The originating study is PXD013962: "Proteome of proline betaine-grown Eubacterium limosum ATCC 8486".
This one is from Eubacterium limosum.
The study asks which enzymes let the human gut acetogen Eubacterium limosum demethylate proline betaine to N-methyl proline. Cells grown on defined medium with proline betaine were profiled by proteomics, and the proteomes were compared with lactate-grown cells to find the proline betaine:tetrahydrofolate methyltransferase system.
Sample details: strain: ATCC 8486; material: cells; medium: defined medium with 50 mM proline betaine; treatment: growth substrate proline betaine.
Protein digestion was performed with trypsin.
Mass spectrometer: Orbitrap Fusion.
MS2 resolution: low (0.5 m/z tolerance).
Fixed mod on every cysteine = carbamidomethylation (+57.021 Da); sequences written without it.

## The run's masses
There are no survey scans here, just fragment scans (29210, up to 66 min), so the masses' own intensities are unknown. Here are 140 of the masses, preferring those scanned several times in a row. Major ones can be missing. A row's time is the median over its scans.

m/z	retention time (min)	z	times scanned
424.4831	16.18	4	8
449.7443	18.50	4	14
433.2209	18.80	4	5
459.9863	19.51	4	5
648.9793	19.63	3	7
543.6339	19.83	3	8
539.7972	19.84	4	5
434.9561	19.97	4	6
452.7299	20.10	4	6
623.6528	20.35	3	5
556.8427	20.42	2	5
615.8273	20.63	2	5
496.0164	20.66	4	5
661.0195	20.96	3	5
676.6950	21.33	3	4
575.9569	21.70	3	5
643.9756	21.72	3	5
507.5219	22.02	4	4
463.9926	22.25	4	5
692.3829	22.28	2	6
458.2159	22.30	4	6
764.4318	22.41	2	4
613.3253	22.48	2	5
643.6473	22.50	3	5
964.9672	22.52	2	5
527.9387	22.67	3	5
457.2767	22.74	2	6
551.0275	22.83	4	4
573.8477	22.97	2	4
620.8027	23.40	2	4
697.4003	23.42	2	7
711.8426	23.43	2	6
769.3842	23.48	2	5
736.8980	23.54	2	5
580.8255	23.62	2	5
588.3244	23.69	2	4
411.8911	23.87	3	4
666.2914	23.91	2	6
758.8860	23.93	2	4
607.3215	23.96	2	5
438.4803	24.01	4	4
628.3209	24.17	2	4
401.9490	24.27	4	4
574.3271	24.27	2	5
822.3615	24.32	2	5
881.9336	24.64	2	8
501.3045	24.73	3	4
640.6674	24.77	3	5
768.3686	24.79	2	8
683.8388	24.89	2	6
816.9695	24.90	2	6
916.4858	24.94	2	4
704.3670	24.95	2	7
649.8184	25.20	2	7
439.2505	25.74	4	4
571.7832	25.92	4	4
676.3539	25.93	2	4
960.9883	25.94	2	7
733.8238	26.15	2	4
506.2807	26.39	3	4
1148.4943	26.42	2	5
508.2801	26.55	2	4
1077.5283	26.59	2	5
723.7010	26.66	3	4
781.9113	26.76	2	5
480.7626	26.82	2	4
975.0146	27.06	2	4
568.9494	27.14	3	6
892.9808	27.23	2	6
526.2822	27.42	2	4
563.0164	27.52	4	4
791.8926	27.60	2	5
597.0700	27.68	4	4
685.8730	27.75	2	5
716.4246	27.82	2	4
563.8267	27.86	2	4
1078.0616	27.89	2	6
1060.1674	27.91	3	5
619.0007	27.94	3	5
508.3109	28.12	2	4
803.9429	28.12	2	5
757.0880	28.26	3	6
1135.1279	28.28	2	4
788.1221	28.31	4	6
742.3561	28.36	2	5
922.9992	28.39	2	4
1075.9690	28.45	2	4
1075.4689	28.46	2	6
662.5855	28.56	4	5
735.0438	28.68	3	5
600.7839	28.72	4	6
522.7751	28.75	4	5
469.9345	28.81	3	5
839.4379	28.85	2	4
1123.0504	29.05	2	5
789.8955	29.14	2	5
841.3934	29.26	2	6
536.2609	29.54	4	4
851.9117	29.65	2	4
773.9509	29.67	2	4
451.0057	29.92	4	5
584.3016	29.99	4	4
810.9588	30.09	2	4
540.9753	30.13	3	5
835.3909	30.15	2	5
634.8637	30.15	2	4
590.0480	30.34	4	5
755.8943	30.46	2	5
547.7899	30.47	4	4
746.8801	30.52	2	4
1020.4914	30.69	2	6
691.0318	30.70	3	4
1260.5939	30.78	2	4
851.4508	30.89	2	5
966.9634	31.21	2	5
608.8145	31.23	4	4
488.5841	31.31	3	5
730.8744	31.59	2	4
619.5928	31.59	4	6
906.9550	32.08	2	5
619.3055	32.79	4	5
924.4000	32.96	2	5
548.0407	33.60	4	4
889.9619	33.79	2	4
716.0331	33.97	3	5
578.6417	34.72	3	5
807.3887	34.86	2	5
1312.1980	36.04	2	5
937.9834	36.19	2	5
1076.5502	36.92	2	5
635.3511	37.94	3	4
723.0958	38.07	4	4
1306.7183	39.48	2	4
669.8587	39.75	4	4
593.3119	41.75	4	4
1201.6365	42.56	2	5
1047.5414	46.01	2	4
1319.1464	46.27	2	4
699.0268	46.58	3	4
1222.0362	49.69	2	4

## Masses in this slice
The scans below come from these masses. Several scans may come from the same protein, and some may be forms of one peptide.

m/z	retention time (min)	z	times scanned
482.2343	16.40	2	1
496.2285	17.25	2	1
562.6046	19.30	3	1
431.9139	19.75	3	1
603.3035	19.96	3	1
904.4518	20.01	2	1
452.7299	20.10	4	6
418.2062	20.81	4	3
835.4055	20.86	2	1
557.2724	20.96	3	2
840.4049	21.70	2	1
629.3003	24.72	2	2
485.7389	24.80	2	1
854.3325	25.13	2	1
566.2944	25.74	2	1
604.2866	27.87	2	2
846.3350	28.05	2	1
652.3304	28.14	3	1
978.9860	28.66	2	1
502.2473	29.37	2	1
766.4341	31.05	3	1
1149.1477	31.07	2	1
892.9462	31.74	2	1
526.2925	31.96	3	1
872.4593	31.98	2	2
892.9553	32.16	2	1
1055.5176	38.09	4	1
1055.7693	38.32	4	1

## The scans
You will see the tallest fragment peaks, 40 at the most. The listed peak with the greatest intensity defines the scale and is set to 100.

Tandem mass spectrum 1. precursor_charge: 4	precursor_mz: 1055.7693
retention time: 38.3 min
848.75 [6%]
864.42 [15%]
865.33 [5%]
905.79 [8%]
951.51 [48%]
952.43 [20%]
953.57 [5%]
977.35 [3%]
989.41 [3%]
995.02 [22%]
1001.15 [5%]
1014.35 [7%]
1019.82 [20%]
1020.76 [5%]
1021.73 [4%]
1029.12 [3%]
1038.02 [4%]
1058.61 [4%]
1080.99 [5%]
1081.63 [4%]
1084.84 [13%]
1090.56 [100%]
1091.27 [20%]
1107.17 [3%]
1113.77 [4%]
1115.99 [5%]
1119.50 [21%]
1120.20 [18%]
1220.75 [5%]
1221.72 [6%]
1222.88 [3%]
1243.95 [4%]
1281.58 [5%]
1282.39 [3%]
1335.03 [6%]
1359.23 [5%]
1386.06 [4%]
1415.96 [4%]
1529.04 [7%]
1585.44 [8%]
Top hit: ILFKDEVHEMEPNINPDICGALYAGTAGLVSPFELCAK with an M+1 precursor
Assignment confidence: good, 85%
Lower-ranked matches: none
Protein: FAD/NAD(P)-binding oxidoreductase (B2M23_13990, A0AAC9QVW7)
Peak labels: y7 864.42; y8 951.51; y11 1220.75; b15++ 905.79; b28++ 1529.04; b28+++ 1019.82; b29++ 1585.44; b30+++ 1090.56; b31+++ 1119.50; y7 isotope 865.33; y8 isotope 952.43

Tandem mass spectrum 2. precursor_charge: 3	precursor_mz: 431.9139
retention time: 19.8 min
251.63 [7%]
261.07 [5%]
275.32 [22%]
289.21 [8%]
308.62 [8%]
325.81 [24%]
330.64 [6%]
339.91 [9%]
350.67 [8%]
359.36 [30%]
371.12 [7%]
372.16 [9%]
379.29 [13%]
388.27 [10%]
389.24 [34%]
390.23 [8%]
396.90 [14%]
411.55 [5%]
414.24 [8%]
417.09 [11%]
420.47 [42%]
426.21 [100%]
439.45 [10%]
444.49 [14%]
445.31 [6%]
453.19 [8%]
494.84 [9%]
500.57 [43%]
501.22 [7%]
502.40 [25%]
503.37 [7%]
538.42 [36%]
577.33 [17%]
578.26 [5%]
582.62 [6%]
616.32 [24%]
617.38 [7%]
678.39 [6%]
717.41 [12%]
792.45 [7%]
Top hit: LNHLVTNIQNK
Assignment confidence: firm, 99%
Lower-ranked matches: none
Protein: FAD/NAD(P)-binding oxidoreductase (B2M23_13990, A0AAC9QVW7)
Peak labels: y2 261.07; y3 389.24; y4 502.40; y4++ 251.63; y5 616.32; y5++ 308.62; y6 717.41; y6++ 359.36; b5 577.33; b5++ 289.21; b6 678.39; b6++ 339.91; b7 792.45; b7++ 396.90; b8++ 453.19; y3-H2O 371.12; y3-NH3 372.16; b8-H2O++ 444.49; precursor-H2O+++ 426.21; y3 isotope 390.23; y4 isotope 503.37; b5 isotope 578.26; y5 isotope 617.38

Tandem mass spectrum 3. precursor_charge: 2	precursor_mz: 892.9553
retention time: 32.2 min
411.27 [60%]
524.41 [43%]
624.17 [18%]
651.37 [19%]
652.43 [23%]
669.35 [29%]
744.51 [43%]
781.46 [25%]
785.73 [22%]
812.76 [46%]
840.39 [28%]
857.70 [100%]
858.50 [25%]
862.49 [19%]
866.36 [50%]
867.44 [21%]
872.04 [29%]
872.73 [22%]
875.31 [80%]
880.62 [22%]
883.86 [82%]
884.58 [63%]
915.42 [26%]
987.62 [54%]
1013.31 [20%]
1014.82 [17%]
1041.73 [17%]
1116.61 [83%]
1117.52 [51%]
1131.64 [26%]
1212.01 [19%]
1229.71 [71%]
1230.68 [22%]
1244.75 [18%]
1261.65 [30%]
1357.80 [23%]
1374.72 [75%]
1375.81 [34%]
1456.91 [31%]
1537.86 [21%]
Top hit: NTLNLLENEGYIYTK
Assignment confidence: firm, 99%
Lower-ranked matches: none
Protein: GntR family transcriptional regulator (B2M23_20490, A0AAC9QYD7)
Peak labels: y3 411.27; y4 524.41; y6 744.51; y8 987.62; y9 1116.61; y10 1229.71; y12 1456.91; y13++ 785.73; b9 1041.73; b11 1261.65; b12 1374.72; b13 1537.86; b6-H2O 651.37; b6-NH3 652.43; b7-NH3 781.46; b11-NH3 1244.75; b12-NH3 1357.80; b6 or y5-H2O 669.35; precursor-H2O++ 883.86; y9 isotope 1117.52; y10 isotope 1230.68; b12 isotope 1375.81

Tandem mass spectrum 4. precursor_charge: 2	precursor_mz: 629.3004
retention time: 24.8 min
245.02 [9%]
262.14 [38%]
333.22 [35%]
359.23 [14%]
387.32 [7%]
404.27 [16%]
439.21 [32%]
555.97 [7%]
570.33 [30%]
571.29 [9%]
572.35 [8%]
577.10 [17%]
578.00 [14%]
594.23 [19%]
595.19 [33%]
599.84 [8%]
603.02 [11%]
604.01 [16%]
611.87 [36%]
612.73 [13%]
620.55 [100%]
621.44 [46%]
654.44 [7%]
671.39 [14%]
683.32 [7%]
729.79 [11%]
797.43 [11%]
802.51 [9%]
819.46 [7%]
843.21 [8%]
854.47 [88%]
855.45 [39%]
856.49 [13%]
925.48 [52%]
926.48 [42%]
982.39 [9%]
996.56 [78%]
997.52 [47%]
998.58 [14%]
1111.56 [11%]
Top hit: FNAAGNIMYEK
Assignment confidence: firm, 99%
Lower-ranked matches: none
Protein: FAD/NAD(P)-binding oxidoreductase (B2M23_13990, A0AAC9QVW7)
Peak labels: y3 439.21; y4 570.33; y5 683.32; y6 797.43; y7 854.47; y8 925.48; y9 996.56; y10++ 555.97; b2 262.14; b3 333.22; b4 404.27; b8 819.46; b9 982.39; b10 1111.56; b2-NH3 245.02; b4-NH3 387.32; b7-NH3 671.39; b8-NH3 802.51; precursor-H2O++ 620.55; y4 isotope 571.29; y7 isotope 855.45; y9 isotope 997.52

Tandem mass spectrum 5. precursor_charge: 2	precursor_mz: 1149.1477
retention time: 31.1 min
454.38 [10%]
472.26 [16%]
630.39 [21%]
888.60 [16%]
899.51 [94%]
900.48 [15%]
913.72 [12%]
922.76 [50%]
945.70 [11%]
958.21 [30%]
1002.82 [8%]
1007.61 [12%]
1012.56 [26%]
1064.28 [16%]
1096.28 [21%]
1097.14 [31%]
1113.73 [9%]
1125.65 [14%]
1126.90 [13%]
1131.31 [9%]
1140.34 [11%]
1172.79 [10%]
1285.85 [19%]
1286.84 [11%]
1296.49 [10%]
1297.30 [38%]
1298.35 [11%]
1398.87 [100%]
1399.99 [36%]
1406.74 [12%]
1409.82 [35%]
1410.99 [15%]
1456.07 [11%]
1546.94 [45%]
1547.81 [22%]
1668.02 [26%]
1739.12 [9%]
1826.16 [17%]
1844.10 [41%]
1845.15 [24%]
Top hit: GILVAPTVHGNLLIGPDASPVEK
Assignment confidence: firm, 99%
Lower-ranked matches: none
Protein: FAD/NAD(P)-binding oxidoreductase (B2M23_13990, A0AAC9QVW7)
Peak labels: y4 472.26; y6 630.39; y9 899.51; y10 1012.56; y11 1125.65; y14 1409.82; y15 1546.94; y18 1844.10; y18++ 922.76; y19++ 958.21; y20++ 1007.61; y21++ 1064.28; b5 454.38; b9 888.60; b10 945.70; b12 1172.79; b13 1285.85; b14 1398.87; b15 1456.07; b17 1668.02; b18 1739.12; b19 1826.16; b19++ or y18-H2O++ 913.72; precursor-H2O++ 1140.34; y9 isotope 900.48; b13 isotope 1286.84; b14 isotope 1399.99; y14 isotope 1410.99; y15 isotope 1547.81; y18 isotope 1845.15

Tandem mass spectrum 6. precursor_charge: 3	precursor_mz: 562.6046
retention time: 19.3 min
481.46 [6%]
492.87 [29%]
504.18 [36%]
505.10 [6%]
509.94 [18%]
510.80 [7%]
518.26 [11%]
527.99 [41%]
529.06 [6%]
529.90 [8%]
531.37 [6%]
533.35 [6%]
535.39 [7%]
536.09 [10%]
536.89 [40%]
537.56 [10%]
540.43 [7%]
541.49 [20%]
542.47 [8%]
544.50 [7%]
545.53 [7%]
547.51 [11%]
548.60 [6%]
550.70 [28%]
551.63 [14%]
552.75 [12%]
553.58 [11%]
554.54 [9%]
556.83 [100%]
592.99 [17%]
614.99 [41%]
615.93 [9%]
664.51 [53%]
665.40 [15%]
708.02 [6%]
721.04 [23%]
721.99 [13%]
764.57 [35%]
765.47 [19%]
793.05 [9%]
Top hit: TGSLVVAHTEHEM(ox)MK
Assignment confidence: tentative, 50%
Lower-ranked matches: TGSLVVAHTEHEMM(ox)K - tentative, 45%
The fragments leave the site open.
Protein: FAD/NAD(P)-binding oxidoreductase (B2M23_13990, A0AAC9QVW7)
Peak labels (first sequence): y8++ 529.90; y10++ 614.99; y11++ 664.51; y12++ 721.04; y13++ 764.57; y14++ 793.05; precursor-H2O+++ 556.83

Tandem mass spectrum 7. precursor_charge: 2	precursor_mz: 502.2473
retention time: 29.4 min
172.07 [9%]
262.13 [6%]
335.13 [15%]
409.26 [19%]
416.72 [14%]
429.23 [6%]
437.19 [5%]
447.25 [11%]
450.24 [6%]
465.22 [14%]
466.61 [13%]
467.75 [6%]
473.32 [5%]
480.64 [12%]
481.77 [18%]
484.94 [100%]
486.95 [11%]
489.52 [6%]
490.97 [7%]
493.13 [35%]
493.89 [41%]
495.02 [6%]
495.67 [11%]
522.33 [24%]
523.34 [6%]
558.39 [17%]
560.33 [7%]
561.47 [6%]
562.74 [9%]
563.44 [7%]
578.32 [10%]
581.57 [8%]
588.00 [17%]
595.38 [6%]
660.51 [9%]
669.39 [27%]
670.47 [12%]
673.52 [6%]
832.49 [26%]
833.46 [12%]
Top hit: GNYFIFDK
Assignment confidence: firm, 99%
Lower-ranked matches: none
Protein: FAD/NAD(P)-binding oxidoreductase (B2M23_13990, A0AAC9QVW7)
Peak labels: y2 262.13; y3 409.26; y4 522.33; y5 669.39; y6 832.49; y6++ 416.72; b2 172.07; b3 335.13; b5 595.38; b4-NH3 465.22; b5-NH3 578.32; precursor-H2O++ 493.13; y4 isotope 523.34; y5 isotope 670.47; y6 isotope 833.46

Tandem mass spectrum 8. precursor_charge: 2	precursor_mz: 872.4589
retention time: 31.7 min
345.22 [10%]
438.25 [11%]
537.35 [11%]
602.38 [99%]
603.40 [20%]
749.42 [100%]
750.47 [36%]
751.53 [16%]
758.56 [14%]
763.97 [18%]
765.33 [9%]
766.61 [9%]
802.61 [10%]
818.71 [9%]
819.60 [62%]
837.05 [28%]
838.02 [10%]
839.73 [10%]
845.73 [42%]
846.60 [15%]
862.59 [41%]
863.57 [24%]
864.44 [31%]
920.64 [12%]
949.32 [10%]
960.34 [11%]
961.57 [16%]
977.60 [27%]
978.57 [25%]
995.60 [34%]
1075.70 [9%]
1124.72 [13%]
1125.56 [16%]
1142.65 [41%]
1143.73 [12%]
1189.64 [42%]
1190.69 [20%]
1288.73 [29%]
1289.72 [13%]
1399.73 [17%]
Top hit: EVGGLVNNVIFPCPTK
Assignment confidence: firm, 99%
Lower-ranked matches: none
Protein: FAD/NAD(P)-binding oxidoreductase (B2M23_13990, A0AAC9QVW7)
Peak labels: y3 345.22; y5 602.38; y6 749.42; y7 862.59; y8 961.57; y9 1075.70; y10 1189.64; y11 1288.73; y14++ 758.56; b10 995.60; b11 1142.65; b13 1399.73; b5-H2O 438.25; b6-H2O 537.35; b10-H2O 977.60; b11-H2O 1124.72; b11-NH3 1125.56; y5 isotope 603.40; y6 isotope 750.47; b11 isotope 1143.73; y10 isotope 1190.69; y11 isotope 1289.72

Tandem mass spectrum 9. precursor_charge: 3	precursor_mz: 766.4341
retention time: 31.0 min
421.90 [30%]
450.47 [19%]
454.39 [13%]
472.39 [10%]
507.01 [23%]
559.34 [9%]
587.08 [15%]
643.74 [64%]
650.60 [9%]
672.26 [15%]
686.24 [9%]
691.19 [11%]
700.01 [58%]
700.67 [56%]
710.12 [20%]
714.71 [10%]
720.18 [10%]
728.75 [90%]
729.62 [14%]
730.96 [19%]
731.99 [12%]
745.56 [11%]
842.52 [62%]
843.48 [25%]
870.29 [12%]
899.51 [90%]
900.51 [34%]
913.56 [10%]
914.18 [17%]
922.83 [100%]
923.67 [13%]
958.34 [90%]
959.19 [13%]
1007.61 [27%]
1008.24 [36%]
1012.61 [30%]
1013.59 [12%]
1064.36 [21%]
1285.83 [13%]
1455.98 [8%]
The same neutral mass as scan 5, in a different charge state and at about the same time. The peaks in common include that scan's b15, y4, y9, y10, y18++, y19++, y20++ and y21++.
Top hit: GILVAPTVHGNLLIGPDASPVEK
Assignment confidence: firm, 99%
Lower-ranked matches: none
Protein: FAD/NAD(P)-binding oxidoreductase (B2M23_13990, A0AAC9QVW7)
Peak labels: y4 472.39; y5 559.34; y7 745.56; y8 842.52; y8++ 421.90; y9 899.51; y9++ 450.47; y10 1012.61; y10++ 507.01; y18++ 922.83; y19++ 958.34; y20++ 1007.61; y20+++ 672.26; y21++ 1064.36; y21+++ 710.12; b5 454.39; b12++ 587.08; b13 1285.83; b13++ 643.74; b14++ 700.01; b15 1455.98; b15++ 728.75; b18++ 870.29; b14-H2O++ 691.19; b19++ or y18-H2O++ 913.56; y8 isotope 843.48; y9 isotope 900.51; y10 isotope 1013.59

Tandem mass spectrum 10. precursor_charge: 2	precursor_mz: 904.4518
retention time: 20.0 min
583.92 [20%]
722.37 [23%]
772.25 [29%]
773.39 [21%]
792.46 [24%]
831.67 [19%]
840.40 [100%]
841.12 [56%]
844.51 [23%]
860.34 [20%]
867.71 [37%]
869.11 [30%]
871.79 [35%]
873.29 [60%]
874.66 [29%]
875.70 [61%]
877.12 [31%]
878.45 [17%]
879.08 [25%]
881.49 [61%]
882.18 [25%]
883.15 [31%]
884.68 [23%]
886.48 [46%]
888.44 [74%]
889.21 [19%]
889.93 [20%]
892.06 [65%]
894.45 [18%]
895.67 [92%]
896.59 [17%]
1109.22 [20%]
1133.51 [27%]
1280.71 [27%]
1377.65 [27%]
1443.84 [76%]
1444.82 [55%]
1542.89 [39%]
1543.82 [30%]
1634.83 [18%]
Top hit: KHVYFNELSEEEKR
Assignment confidence: good, 90%
Lower-ranked matches: none
Protein: FAD/NAD(P)-binding oxidoreductase (B2M23_13990, A0AAC9QVW7)
Peak labels: y9 1133.51; y10 1280.71; y11 1443.84; y11++ 722.37; y12 1542.89; y13++ 840.40; y13-H2O++ 831.67; y12++ or b6-NH3 772.25; precursor-H2O++ 895.67; y11 isotope 1444.82; y12 isotope 1543.82

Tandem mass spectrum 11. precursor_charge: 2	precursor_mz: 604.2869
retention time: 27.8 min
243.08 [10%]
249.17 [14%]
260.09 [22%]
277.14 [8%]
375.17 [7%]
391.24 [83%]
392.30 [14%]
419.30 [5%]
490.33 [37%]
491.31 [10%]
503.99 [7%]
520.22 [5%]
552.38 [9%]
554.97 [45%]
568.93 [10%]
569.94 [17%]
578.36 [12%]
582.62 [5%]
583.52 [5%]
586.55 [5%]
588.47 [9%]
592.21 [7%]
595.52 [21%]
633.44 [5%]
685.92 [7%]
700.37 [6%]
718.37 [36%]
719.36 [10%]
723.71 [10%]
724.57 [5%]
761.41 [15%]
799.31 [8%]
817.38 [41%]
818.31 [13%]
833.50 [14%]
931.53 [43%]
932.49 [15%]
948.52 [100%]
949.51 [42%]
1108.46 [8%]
Top hit: VCDDLDVPFK
Assignment confidence: firm, 99%
Lower-ranked matches: none
Protein: FAD/NAD(P)-binding oxidoreductase (B2M23_13990, A0AAC9QVW7)
Peak labels: y3 391.24; y4 490.33; y6 718.37; y7 833.50; y8 948.52; y9 1108.46; y9++ 554.97; b2 260.09; b3 375.17; b7 817.38; y2-NH3 277.14; b2-NH3 243.08; b7-H2O 799.31; precursor-H2O++ 595.52; y3 isotope 392.30; y4 isotope 491.31; y6 isotope 719.36; b7 isotope 818.31; y8 isotope 949.51

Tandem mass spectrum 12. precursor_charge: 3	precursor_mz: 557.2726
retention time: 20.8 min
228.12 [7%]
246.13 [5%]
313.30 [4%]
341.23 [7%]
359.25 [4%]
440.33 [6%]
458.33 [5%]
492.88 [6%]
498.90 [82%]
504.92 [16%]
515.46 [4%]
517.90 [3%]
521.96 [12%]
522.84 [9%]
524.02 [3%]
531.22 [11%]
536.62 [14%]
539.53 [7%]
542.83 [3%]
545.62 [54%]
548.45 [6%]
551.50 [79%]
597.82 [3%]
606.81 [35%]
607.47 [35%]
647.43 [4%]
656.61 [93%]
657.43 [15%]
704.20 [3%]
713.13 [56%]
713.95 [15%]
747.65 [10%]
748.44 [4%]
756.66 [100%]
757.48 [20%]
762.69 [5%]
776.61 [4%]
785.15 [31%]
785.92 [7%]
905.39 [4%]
Top hit: TGSLVVAHTEHEMMK
Assignment confidence: firm, 99%
Lower-ranked matches: none
Protein: FAD/NAD(P)-binding oxidoreductase (B2M23_13990, A0AAC9QVW7)
Peak labels: y7 905.39; y8++ 521.96; y10++ 606.81; y11++ 656.61; y12++ 713.13; y13++ 756.66; y13+++ 504.92; y14++ 785.15; b3 246.13; b4 359.25; b5 458.33; b14++ 762.69; y10-H2O++ 597.82; y11-H2O++ 647.43; b3-H2O 228.12; b4-H2O 341.23; b5-H2O 440.33; precursor-H2O+++ 551.50

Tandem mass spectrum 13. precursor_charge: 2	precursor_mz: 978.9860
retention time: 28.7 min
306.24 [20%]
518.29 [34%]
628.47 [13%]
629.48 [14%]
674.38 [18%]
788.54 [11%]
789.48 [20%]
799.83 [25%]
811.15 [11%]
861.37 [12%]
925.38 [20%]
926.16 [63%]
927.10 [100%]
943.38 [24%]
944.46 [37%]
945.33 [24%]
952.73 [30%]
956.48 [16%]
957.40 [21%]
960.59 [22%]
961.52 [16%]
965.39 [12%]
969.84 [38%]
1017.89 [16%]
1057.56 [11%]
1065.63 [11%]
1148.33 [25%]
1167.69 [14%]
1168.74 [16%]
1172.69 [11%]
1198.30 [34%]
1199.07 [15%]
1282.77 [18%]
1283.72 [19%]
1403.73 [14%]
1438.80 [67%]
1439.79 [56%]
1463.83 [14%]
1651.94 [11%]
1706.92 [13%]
Top hit: LHELYQN(deam)GLVNGVPDMR with an M+1 precursor
Assignment confidence: tentative, 50%
Lower-ranked matches: LHELYQNGLVN(deam)GVPDMR with an M+1 precursor - speculative, 5%
Protein: FAD/NAD(P)-binding oxidoreductase (B2M23_13990, A0AAC9QVW7), if the peptide is right
Peak labels (first sequence): y2 306.24; y4 518.29; y6 674.38; y7 788.54; y10 1057.56; y11 1172.69; y13 1463.83; b8 956.48; b10 1168.74; b11 1282.77; b13 1438.80; y12-NH3 1283.72; a5 628.47; precursor-H2O++ 969.84; b13 isotope 1439.79

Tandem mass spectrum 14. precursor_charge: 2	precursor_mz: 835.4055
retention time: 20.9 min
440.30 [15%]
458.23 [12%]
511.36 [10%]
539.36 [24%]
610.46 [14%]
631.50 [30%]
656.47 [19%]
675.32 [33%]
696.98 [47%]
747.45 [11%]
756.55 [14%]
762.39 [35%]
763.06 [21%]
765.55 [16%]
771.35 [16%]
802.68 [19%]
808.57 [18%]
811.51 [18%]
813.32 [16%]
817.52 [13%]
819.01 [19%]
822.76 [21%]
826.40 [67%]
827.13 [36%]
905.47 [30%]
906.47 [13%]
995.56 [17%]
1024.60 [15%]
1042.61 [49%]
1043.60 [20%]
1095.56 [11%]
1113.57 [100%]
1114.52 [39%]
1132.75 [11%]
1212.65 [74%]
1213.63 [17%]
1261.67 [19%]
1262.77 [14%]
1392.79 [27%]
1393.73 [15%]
The same neutral mass as scan 12, in a different charge state and at about the same time. Recurring here: scan 12's b5, b14++, y7, y11++ and y13++.
Top hit: TGSLVVAHTEHEMMK
Assignment confidence: firm, 99%
Lower-ranked matches: none
Protein: FAD/NAD(P)-binding oxidoreductase (B2M23_13990, A0AAC9QVW7)
Peak labels: y5 675.32; y7 905.47; y8 1042.61; y9 1113.57; y10 1212.65; y11++ 656.47; y13++ 756.55; b5 458.23; b8 765.55; b10 995.56; b11 1132.75; b12 1261.67; b12++ 631.50; b13 1392.79; b13++ 696.98; b14++ 762.39; y8-H2O 1024.60; y9-H2O 1095.56; b5-H2O 440.30; b6-H2O 539.36; b7-H2O 610.46; b8-H2O 747.45; precursor-H2O++ 826.40; y7 isotope 906.47; y8 isotope 1043.60; y9 isotope 1114.52; y10 isotope 1213.63; b12 isotope 1262.77; b13 isotope 1393.73

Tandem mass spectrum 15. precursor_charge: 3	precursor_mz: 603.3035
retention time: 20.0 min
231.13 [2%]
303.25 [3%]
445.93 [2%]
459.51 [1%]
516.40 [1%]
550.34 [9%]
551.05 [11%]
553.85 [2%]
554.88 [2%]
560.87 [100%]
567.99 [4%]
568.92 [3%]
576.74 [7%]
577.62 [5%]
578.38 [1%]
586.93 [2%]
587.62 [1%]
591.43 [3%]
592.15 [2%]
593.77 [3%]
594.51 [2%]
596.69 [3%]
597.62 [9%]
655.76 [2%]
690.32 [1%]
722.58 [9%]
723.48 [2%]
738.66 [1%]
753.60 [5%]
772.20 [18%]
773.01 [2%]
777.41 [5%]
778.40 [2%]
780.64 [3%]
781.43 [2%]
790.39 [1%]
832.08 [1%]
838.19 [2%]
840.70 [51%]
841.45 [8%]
Top hit: KHVYFNELSEEEKR
Assignment confidence: firm, 99%
Lower-ranked matches: none
Protein: FAD/NAD(P)-binding oxidoreductase (B2M23_13990, A0AAC9QVW7)
Peak labels: y2 303.25; y6 777.41; y11++ 722.58; y12++ 772.20; y13++ 840.70; y13+++ 560.87; b12++ 753.60; b9-H2O++ 551.05; precursor-H2O+++ 597.62; y6 isotope 778.40

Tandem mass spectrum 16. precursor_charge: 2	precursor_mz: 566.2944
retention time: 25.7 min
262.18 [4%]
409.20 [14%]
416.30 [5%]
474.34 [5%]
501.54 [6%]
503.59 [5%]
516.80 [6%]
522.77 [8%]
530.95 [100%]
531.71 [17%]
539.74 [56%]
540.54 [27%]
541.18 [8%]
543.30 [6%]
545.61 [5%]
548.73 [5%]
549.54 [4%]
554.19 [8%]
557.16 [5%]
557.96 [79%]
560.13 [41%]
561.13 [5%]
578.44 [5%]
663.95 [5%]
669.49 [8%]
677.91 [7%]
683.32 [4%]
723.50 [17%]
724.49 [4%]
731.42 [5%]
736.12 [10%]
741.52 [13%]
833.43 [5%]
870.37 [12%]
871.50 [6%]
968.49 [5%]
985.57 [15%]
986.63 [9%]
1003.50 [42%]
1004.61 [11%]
Compared with scan 7, the neutral mass is about 128.09 Da heavier. The peaks in common include scan 7's y2, y3 and y5. Moved by the same mass: that scan's b5 to 723.50 (b6 here).
Top hit: KGNYFIFDK
Assignment confidence: firm, 99%
Lower-ranked matches: none
Protein: FAD/NAD(P)-binding oxidoreductase (B2M23_13990, A0AAC9QVW7)
Peak labels: y2 262.18; y3 409.20; y5 669.49; y8 1003.50; b6 723.50; b7 870.37; b8 985.57; b8-NH3 968.49; b6 isotope 724.49; b7 isotope 871.50; b8 isotope 986.63; y8 isotope 1004.61

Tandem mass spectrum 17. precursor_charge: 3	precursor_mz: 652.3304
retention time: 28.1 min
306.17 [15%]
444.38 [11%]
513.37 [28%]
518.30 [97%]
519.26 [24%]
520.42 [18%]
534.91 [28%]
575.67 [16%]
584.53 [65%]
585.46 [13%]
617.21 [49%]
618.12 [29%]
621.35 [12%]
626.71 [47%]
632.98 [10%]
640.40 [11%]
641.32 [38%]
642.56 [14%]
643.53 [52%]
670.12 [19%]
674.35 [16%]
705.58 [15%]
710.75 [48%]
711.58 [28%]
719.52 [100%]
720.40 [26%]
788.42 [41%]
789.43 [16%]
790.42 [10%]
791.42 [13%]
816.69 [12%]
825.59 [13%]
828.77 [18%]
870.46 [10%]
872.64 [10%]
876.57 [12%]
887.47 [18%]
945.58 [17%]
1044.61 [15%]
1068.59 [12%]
Top hit: LHELYQNGLVNGVPDMR
Assignment confidence: good, 90%
Lower-ranked matches: none
Protein: FAD/NAD(P)-binding oxidoreductase (B2M23_13990, A0AAC9QVW7)
Peak labels: y2 306.17; y4 518.30; y5 617.21; y6 674.35; y7 788.42; y8 887.47; y8++ 444.38; b9 1068.59; b9++ 534.91; b10++ 584.53; b11++ 641.32; b12++ 670.12; b13++ 719.52; b15++ 825.59; a7 or y8-NH3 870.46; y4 isotope 519.26; y7 isotope 789.43

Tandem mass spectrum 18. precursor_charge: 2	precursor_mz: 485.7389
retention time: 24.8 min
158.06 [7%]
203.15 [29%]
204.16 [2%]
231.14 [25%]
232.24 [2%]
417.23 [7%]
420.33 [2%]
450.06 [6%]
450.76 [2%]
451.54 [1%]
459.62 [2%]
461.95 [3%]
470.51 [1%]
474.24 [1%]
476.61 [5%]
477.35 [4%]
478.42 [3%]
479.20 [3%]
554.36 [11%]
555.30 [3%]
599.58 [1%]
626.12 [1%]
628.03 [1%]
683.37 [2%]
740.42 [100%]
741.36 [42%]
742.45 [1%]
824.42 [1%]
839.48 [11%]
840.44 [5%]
Top hit: MVGEPYFK
Assignment confidence: firm, 99%
Lower-ranked matches: none
Protein: FAD/NAD(P)-binding oxidoreductase (B2M23_13990, A0AAC9QVW7)
Peak labels: y4 554.36; y6 740.42; y7 839.48; b2 231.14; b4 417.23; b7 824.42; a2 203.15; y4 isotope 555.30; y6 isotope 741.36; y7 isotope 840.44

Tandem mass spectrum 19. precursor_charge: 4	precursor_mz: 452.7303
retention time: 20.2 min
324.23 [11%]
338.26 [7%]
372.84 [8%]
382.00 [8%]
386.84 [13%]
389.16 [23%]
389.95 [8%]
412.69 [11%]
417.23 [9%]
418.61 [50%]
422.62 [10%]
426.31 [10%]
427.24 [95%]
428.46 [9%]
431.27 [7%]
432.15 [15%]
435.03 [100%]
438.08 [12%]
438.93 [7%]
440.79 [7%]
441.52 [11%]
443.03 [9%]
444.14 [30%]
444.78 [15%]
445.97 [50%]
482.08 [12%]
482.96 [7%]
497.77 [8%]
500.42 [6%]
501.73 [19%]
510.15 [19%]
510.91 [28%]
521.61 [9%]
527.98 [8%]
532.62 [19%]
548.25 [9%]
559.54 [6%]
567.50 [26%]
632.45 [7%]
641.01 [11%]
Top hit: KHVYFNELSEEEKR
Assignment confidence: firm, 99%
Lower-ranked matches: none
Protein: FAD/NAD(P)-binding oxidoreductase (B2M23_13990, A0AAC9QVW7)
Peak labels: y3 432.15; y7++ 445.97; y9++ 567.50; y10++ 641.01; b5++ 338.26

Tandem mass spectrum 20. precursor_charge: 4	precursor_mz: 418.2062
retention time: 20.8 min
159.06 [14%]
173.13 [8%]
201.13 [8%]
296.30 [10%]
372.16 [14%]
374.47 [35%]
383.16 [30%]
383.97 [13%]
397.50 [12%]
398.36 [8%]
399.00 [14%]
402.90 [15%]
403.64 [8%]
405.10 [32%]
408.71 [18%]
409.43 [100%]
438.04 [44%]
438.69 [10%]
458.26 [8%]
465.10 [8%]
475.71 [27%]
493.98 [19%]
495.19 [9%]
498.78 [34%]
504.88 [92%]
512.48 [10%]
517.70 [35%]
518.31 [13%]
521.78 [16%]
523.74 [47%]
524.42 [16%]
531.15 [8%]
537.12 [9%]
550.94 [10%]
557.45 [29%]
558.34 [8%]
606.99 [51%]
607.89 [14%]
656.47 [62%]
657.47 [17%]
The same neutral mass as scan 12, in a different charge state and at about the same time. The peaks in common include that scan's b5, y8++, y10++, y11++ and y13+++.
Top hit: TGSLVVAHTEHEMMK
Assignment confidence: firm, 99%
Lower-ranked matches: none
Protein: FAD/NAD(P)-binding oxidoreductase (B2M23_13990, A0AAC9QVW7)
Peak labels: y3 409.43; y6++ 402.90; y8++ 521.78; y10++ 606.99; y10+++ 405.10; y11++ 656.47; y11+++ 438.04; y13+++ 504.88; y14+++ 523.74; b2 159.06; b5 458.26; b8++ 383.16; b8-H2O++ 374.47; b6 or y9++ 557.45

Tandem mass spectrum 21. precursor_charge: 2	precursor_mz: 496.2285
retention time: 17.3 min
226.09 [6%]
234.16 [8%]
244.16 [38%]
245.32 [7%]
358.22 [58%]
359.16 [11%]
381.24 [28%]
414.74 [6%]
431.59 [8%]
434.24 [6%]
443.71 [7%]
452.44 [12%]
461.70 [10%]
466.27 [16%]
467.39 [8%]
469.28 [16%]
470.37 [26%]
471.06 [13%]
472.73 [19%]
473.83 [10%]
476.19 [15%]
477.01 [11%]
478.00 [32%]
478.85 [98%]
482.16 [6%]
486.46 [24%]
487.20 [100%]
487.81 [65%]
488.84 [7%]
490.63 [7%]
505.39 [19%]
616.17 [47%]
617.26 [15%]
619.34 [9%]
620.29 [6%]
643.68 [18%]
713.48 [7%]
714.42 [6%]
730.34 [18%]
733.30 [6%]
Top hit: ENENFNPK
Assignment confidence: firm, 99%
Lower-ranked matches: none
Protein: FAD/NAD(P)-binding oxidoreductase (B2M23_13990, A0AAC9QVW7)
Peak labels: y2 244.16; y3 358.22; y4 505.39; y5 619.34; b2-H2O 226.09; b4-H2O 469.28; b5-H2O 616.17; b6-H2O or y6-H2O 730.34; y3 isotope 359.16

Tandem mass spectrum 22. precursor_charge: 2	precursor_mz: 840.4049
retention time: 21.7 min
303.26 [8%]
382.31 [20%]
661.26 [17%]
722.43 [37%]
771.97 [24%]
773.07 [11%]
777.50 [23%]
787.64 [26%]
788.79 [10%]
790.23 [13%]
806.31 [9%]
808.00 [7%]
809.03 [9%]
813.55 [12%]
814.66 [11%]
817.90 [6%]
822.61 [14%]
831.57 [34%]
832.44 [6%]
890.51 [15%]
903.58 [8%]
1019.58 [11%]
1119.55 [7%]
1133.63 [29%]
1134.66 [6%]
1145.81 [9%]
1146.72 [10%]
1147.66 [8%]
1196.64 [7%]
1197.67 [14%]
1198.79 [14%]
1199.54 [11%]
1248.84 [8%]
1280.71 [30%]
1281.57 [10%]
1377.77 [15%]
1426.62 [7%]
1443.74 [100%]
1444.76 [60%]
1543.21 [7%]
Compared with scan 15, this peptide measures about 128.09 Da lighter. The peaks in common include scan 15's y2, y6, y11++ and y12++.
Top hit: HVYFNELSEEEKR
Assignment confidence: firm, 99%
Lower-ranked matches: none
Protein: FAD/NAD(P)-binding oxidoreductase (B2M23_13990, A0AAC9QVW7)
Peak labels: y2 303.26; y6 777.50; y7 890.51; y8 1019.58; y9 1133.63; y10 1280.71; y11 1443.74; y11++ 722.43; y12++ 771.97; b5 661.26; b7 903.58; b9 1119.55; b11 1377.77; y11-NH3 1426.62; b3-H2O 382.31; precursor-H2O++ 831.57; y9 isotope 1134.66; y10 isotope 1281.57; y11 isotope 1444.76

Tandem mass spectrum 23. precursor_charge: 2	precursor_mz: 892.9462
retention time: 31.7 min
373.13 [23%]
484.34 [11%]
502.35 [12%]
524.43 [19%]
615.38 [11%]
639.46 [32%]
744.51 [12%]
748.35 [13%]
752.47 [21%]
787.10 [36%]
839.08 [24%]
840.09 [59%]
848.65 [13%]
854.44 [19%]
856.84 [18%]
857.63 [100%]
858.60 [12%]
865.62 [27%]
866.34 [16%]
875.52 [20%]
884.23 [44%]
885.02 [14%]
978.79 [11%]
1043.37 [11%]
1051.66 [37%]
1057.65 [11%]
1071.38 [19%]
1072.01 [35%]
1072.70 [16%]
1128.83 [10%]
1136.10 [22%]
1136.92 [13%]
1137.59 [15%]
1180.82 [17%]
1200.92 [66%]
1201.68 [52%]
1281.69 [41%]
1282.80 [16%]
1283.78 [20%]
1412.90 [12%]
Top hit: CETITEGEILDVIHR
Assignment confidence: firm, 99%
Lower-ranked matches: none
Protein: FAD/NAD(P)-binding oxidoreductase (B2M23_13990, A0AAC9QVW7)
Peak labels: y4 524.43; y5 639.46; y6 752.47; y7 865.62; y9 1051.66; y10 1180.82; y11 1281.69; y7-NH3 848.65; b3-H2O 373.13; precursor-H2O++ 884.23; y11 isotope 1282.80

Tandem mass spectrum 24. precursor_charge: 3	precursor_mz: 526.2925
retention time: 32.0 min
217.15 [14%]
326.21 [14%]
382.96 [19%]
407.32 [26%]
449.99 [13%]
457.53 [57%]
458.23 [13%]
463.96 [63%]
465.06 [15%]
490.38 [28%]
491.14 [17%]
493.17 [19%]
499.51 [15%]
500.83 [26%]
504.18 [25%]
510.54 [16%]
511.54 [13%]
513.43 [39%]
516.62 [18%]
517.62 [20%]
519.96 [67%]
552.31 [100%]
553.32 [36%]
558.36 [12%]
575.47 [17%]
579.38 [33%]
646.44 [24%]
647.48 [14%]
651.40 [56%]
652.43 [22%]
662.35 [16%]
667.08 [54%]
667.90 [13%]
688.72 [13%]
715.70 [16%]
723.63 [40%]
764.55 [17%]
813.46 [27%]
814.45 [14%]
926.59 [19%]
Top hit: MIKPDIDLVYELK
Assignment confidence: firm, 99%
Lower-ranked matches: none
Protein: GntR family transcriptional regulator (B2M23_20490, A0AAC9QYD7)
Peak labels: y4 552.31; y5 651.40; y5++ 326.21; y6 764.55; y6++ 382.96; y11++ 667.08; y12++ 723.63; b7 813.46; b7++ 407.32; b8 926.59; b8++ 463.96; b9++ 513.43; a2 217.15; y4 isotope 553.32; y5 isotope 652.43; b7 isotope 814.45

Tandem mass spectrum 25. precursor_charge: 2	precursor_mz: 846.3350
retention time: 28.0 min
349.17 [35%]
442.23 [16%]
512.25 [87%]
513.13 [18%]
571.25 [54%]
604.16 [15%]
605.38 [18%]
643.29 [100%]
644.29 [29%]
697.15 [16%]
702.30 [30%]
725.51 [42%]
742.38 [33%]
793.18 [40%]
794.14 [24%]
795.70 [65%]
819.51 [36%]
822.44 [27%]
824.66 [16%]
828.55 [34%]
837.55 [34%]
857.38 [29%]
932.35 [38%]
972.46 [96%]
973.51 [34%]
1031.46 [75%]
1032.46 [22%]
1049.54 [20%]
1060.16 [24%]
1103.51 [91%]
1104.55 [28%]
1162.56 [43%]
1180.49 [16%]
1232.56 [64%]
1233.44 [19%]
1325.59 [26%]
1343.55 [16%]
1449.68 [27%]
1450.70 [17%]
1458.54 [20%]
Top hit: ELGCEMDDVMYDSK
Assignment confidence: firm, 99%
Lower-ranked matches: none
Protein: FAD/NAD(P)-binding oxidoreductase (B2M23_13990, A0AAC9QVW7)
Peak labels: y3 349.17; y4 512.25; y5 643.29; y6 742.38; y7 857.38; y8 972.46; y9 1103.51; y10 1232.56; y11++ 697.15; y12 1449.68; y12++ 725.51; b9 1049.54; b10 1180.49; b11 1343.55; b12 1458.54; b4-H2O 442.23; b5-H2O 571.25; b6-H2O 702.30; b8-H2O 932.35; b9-H2O 1031.46; b11-H2O 1325.59; precursor-H2O++ 837.55; y4 isotope 513.13; y5 isotope 644.29; y8 isotope 973.51; b9-H2O isotope 1032.46; y9 isotope 1104.55; y10 isotope 1233.44; y12 isotope 1450.70

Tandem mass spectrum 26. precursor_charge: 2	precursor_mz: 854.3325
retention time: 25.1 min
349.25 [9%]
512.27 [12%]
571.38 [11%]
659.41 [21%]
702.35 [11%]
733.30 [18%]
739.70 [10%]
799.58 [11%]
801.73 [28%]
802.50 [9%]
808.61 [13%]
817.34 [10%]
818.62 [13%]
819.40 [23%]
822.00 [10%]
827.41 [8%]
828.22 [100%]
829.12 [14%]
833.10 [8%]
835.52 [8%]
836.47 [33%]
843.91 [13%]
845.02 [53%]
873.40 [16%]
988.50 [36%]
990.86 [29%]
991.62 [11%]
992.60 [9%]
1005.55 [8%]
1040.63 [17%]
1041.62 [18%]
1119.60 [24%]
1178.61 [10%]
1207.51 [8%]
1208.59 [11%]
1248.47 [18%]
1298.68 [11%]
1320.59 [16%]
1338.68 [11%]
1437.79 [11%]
Compared with scan 25, the neutral mass is about 15.99 Da heavier. Shared peaks include scan 25's y3 and y4. Shifted by that mass: that scan's y5 to 659.41, y7 to 873.40, y8 to 988.50, y9 to 1119.60, y10 to 1248.47.
Top hit: ELGCEMDDVM(ox)YDSK
Assignment confidence: firm, 99%
Lower-ranked matches: none
Protein: FAD/NAD(P)-binding oxidoreductase (B2M23_13990, A0AAC9QVW7)
Peak labels: y3 349.25; y4 512.27; y5 659.41; y7 873.40; y8 988.50; y9 1119.60; y10 1248.47; y12++ 733.30; b7 835.52; b5-H2O 571.38; b6-H2O 702.35; b7-H2O 817.34; b10-H2O 1178.61; precursor-H2O++ 845.02

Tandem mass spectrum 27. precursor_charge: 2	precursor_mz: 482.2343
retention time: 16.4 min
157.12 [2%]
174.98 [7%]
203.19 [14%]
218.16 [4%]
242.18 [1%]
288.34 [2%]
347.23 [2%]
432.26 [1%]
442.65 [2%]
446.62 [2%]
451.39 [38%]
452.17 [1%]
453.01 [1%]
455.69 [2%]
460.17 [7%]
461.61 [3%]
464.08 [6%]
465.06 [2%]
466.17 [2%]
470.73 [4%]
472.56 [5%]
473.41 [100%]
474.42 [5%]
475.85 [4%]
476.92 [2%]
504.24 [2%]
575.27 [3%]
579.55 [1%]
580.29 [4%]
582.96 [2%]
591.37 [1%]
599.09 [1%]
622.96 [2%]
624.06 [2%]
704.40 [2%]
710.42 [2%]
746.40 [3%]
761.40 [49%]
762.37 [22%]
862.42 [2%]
Top hit: TTGEDIEAK
Assignment confidence: firm, 99%
Lower-ranked matches: none
Protein: FAD/NAD(P)-binding oxidoreductase (B2M23_13990, A0AAC9QVW7)
Peak labels: y2 218.16; y3 347.23; y4 460.17; y5 575.27; y7 761.40; b2 203.19; b5 504.24; b7 746.40; a2 174.98; precursor-H2O++ 473.41; y7 isotope 762.37

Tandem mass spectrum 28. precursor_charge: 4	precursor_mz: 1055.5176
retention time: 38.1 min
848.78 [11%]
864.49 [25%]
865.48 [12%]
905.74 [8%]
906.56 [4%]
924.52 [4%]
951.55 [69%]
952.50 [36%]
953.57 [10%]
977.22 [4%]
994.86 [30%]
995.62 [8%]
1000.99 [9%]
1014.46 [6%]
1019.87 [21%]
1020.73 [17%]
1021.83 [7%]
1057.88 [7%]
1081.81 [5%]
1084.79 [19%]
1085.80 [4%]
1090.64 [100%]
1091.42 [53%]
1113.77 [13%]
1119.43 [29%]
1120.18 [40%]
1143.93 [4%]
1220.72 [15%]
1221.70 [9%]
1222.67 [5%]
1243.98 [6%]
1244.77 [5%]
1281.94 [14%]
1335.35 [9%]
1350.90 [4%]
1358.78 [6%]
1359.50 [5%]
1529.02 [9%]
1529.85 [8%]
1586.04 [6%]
Top hit: ILFKDEVHEMEPNINPDICGALYAGTAGLVSPFELCAK
Assignment confidence: good, 90%
Lower-ranked matches: none
Protein: FAD/NAD(P)-binding oxidoreductase (B2M23_13990, A0AAC9QVW7)
Peak labels: y7 864.49; y8 951.55; y11 1220.72; b14++ 848.78; b15++ 905.74; b28++ 1529.02; b28+++ 1019.87; b31+++ 1119.43; b30+++ or y21-H2O++ 1090.64; y7 isotope 865.48; y8 isotope 952.50; y11 isotope 1221.70

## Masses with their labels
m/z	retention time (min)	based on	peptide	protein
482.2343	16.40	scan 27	TTGEDIEAK	FAD/NAD(P)-binding oxidoreductase (A0AAC9QVW7)
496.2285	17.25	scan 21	ENENFNPK	FAD/NAD(P)-binding oxidoreductase (A0AAC9QVW7)
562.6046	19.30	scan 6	TGSLVVAHTEHEM(ox)MK (site uncertain)	FAD/NAD(P)-binding oxidoreductase (A0AAC9QVW7)
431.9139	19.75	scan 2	LNHLVTNIQNK	FAD/NAD(P)-binding oxidoreductase (A0AAC9QVW7)
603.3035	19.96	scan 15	KHVYFNELSEEEKR	FAD/NAD(P)-binding oxidoreductase (A0AAC9QVW7)
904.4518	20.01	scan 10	KHVYFNELSEEEKR	FAD/NAD(P)-binding oxidoreductase (A0AAC9QVW7)
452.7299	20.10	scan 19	KHVYFNELSEEEKR	FAD/NAD(P)-binding oxidoreductase (A0AAC9QVW7)
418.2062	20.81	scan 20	TGSLVVAHTEHEMMK	FAD/NAD(P)-binding oxidoreductase (A0AAC9QVW7)
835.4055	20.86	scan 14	TGSLVVAHTEHEMMK	FAD/NAD(P)-binding oxidoreductase (A0AAC9QVW7)
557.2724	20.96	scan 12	TGSLVVAHTEHEMMK	FAD/NAD(P)-binding oxidoreductase (A0AAC9QVW7)
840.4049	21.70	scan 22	HVYFNELSEEEKR	FAD/NAD(P)-binding oxidoreductase (A0AAC9QVW7)
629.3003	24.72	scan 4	FNAAGNIMYEK	FAD/NAD(P)-binding oxidoreductase (A0AAC9QVW7)
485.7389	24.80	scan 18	MVGEPYFK	FAD/NAD(P)-binding oxidoreductase (A0AAC9QVW7)
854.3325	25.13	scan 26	ELGCEMDDVM(ox)YDSK	FAD/NAD(P)-binding oxidoreductase (A0AAC9QVW7)
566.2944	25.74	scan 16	KGNYFIFDK	FAD/NAD(P)-binding oxidoreductase (A0AAC9QVW7)
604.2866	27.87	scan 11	VCDDLDVPFK	FAD/NAD(P)-binding oxidoreductase (A0AAC9QVW7)
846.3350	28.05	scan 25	ELGCEMDDVMYDSK	FAD/NAD(P)-binding oxidoreductase (A0AAC9QVW7)
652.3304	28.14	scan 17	LHELYQNGLVNGVPDMR	FAD/NAD(P)-binding oxidoreductase (A0AAC9QVW7)
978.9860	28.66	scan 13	LHELYQN(deam)GLVNGVPDMR with an M+1 precursor (uncertain)	FAD/NAD(P)-binding oxidoreductase (A0AAC9QVW7), if the peptide is right
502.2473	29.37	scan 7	GNYFIFDK	FAD/NAD(P)-binding oxidoreductase (A0AAC9QVW7)
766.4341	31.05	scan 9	GILVAPTVHGNLLIGPDASPVEK	FAD/NAD(P)-binding oxidoreductase (A0AAC9QVW7)
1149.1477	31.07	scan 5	GILVAPTVHGNLLIGPDASPVEK	FAD/NAD(P)-binding oxidoreductase (A0AAC9QVW7)
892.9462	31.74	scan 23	CETITEGEILDVIHR	FAD/NAD(P)-binding oxidoreductase (A0AAC9QVW7)
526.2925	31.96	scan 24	MIKPDIDLVYELK	GntR family transcriptional regulator (A0AAC9QYD7)
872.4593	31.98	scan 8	EVGGLVNNVIFPCPTK	FAD/NAD(P)-binding oxidoreductase (A0AAC9QVW7)
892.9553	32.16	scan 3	NTLNLLENEGYIYTK	GntR family transcriptional regulator (A0AAC9QYD7)
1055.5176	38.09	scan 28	ILFKDEVHEMEPNINPDICGALYAGTAGLVSPFELCAK	FAD/NAD(P)-binding oxidoreductase (A0AAC9QVW7)
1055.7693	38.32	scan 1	ILFKDEVHEMEPNINPDICGALYAGTAGLVSPFELCAK with an M+1 precursor	FAD/NAD(P)-binding oxidoreductase (A0AAC9QVW7)

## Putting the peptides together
- Scans 1, 2, 4, 5, 6, 7, 8, 9, 10, 11, 12, 14, 15, 16, 17, 18, 19, 20, 21, 22, 23, 25, 26, 27 and 28: 17 peptides of FAD/NAD(P)-binding oxidoreductase (B2M23_13990, A0AAC9QVW7). These scans cover residues 63-83, 85-154, 168-178, 186-194, 210-217, 222-246, 250-272, 375-382, 385-398, 414-428 and 465-478 of its 495 residues. Scan 13 may belong here too.
- Scans 3 and 24: 2 peptides of GntR family transcriptional regulator (B2M23_20490, A0AAC9QYD7). These scans cover residues 52-66 and 105-117 of its 238 residues.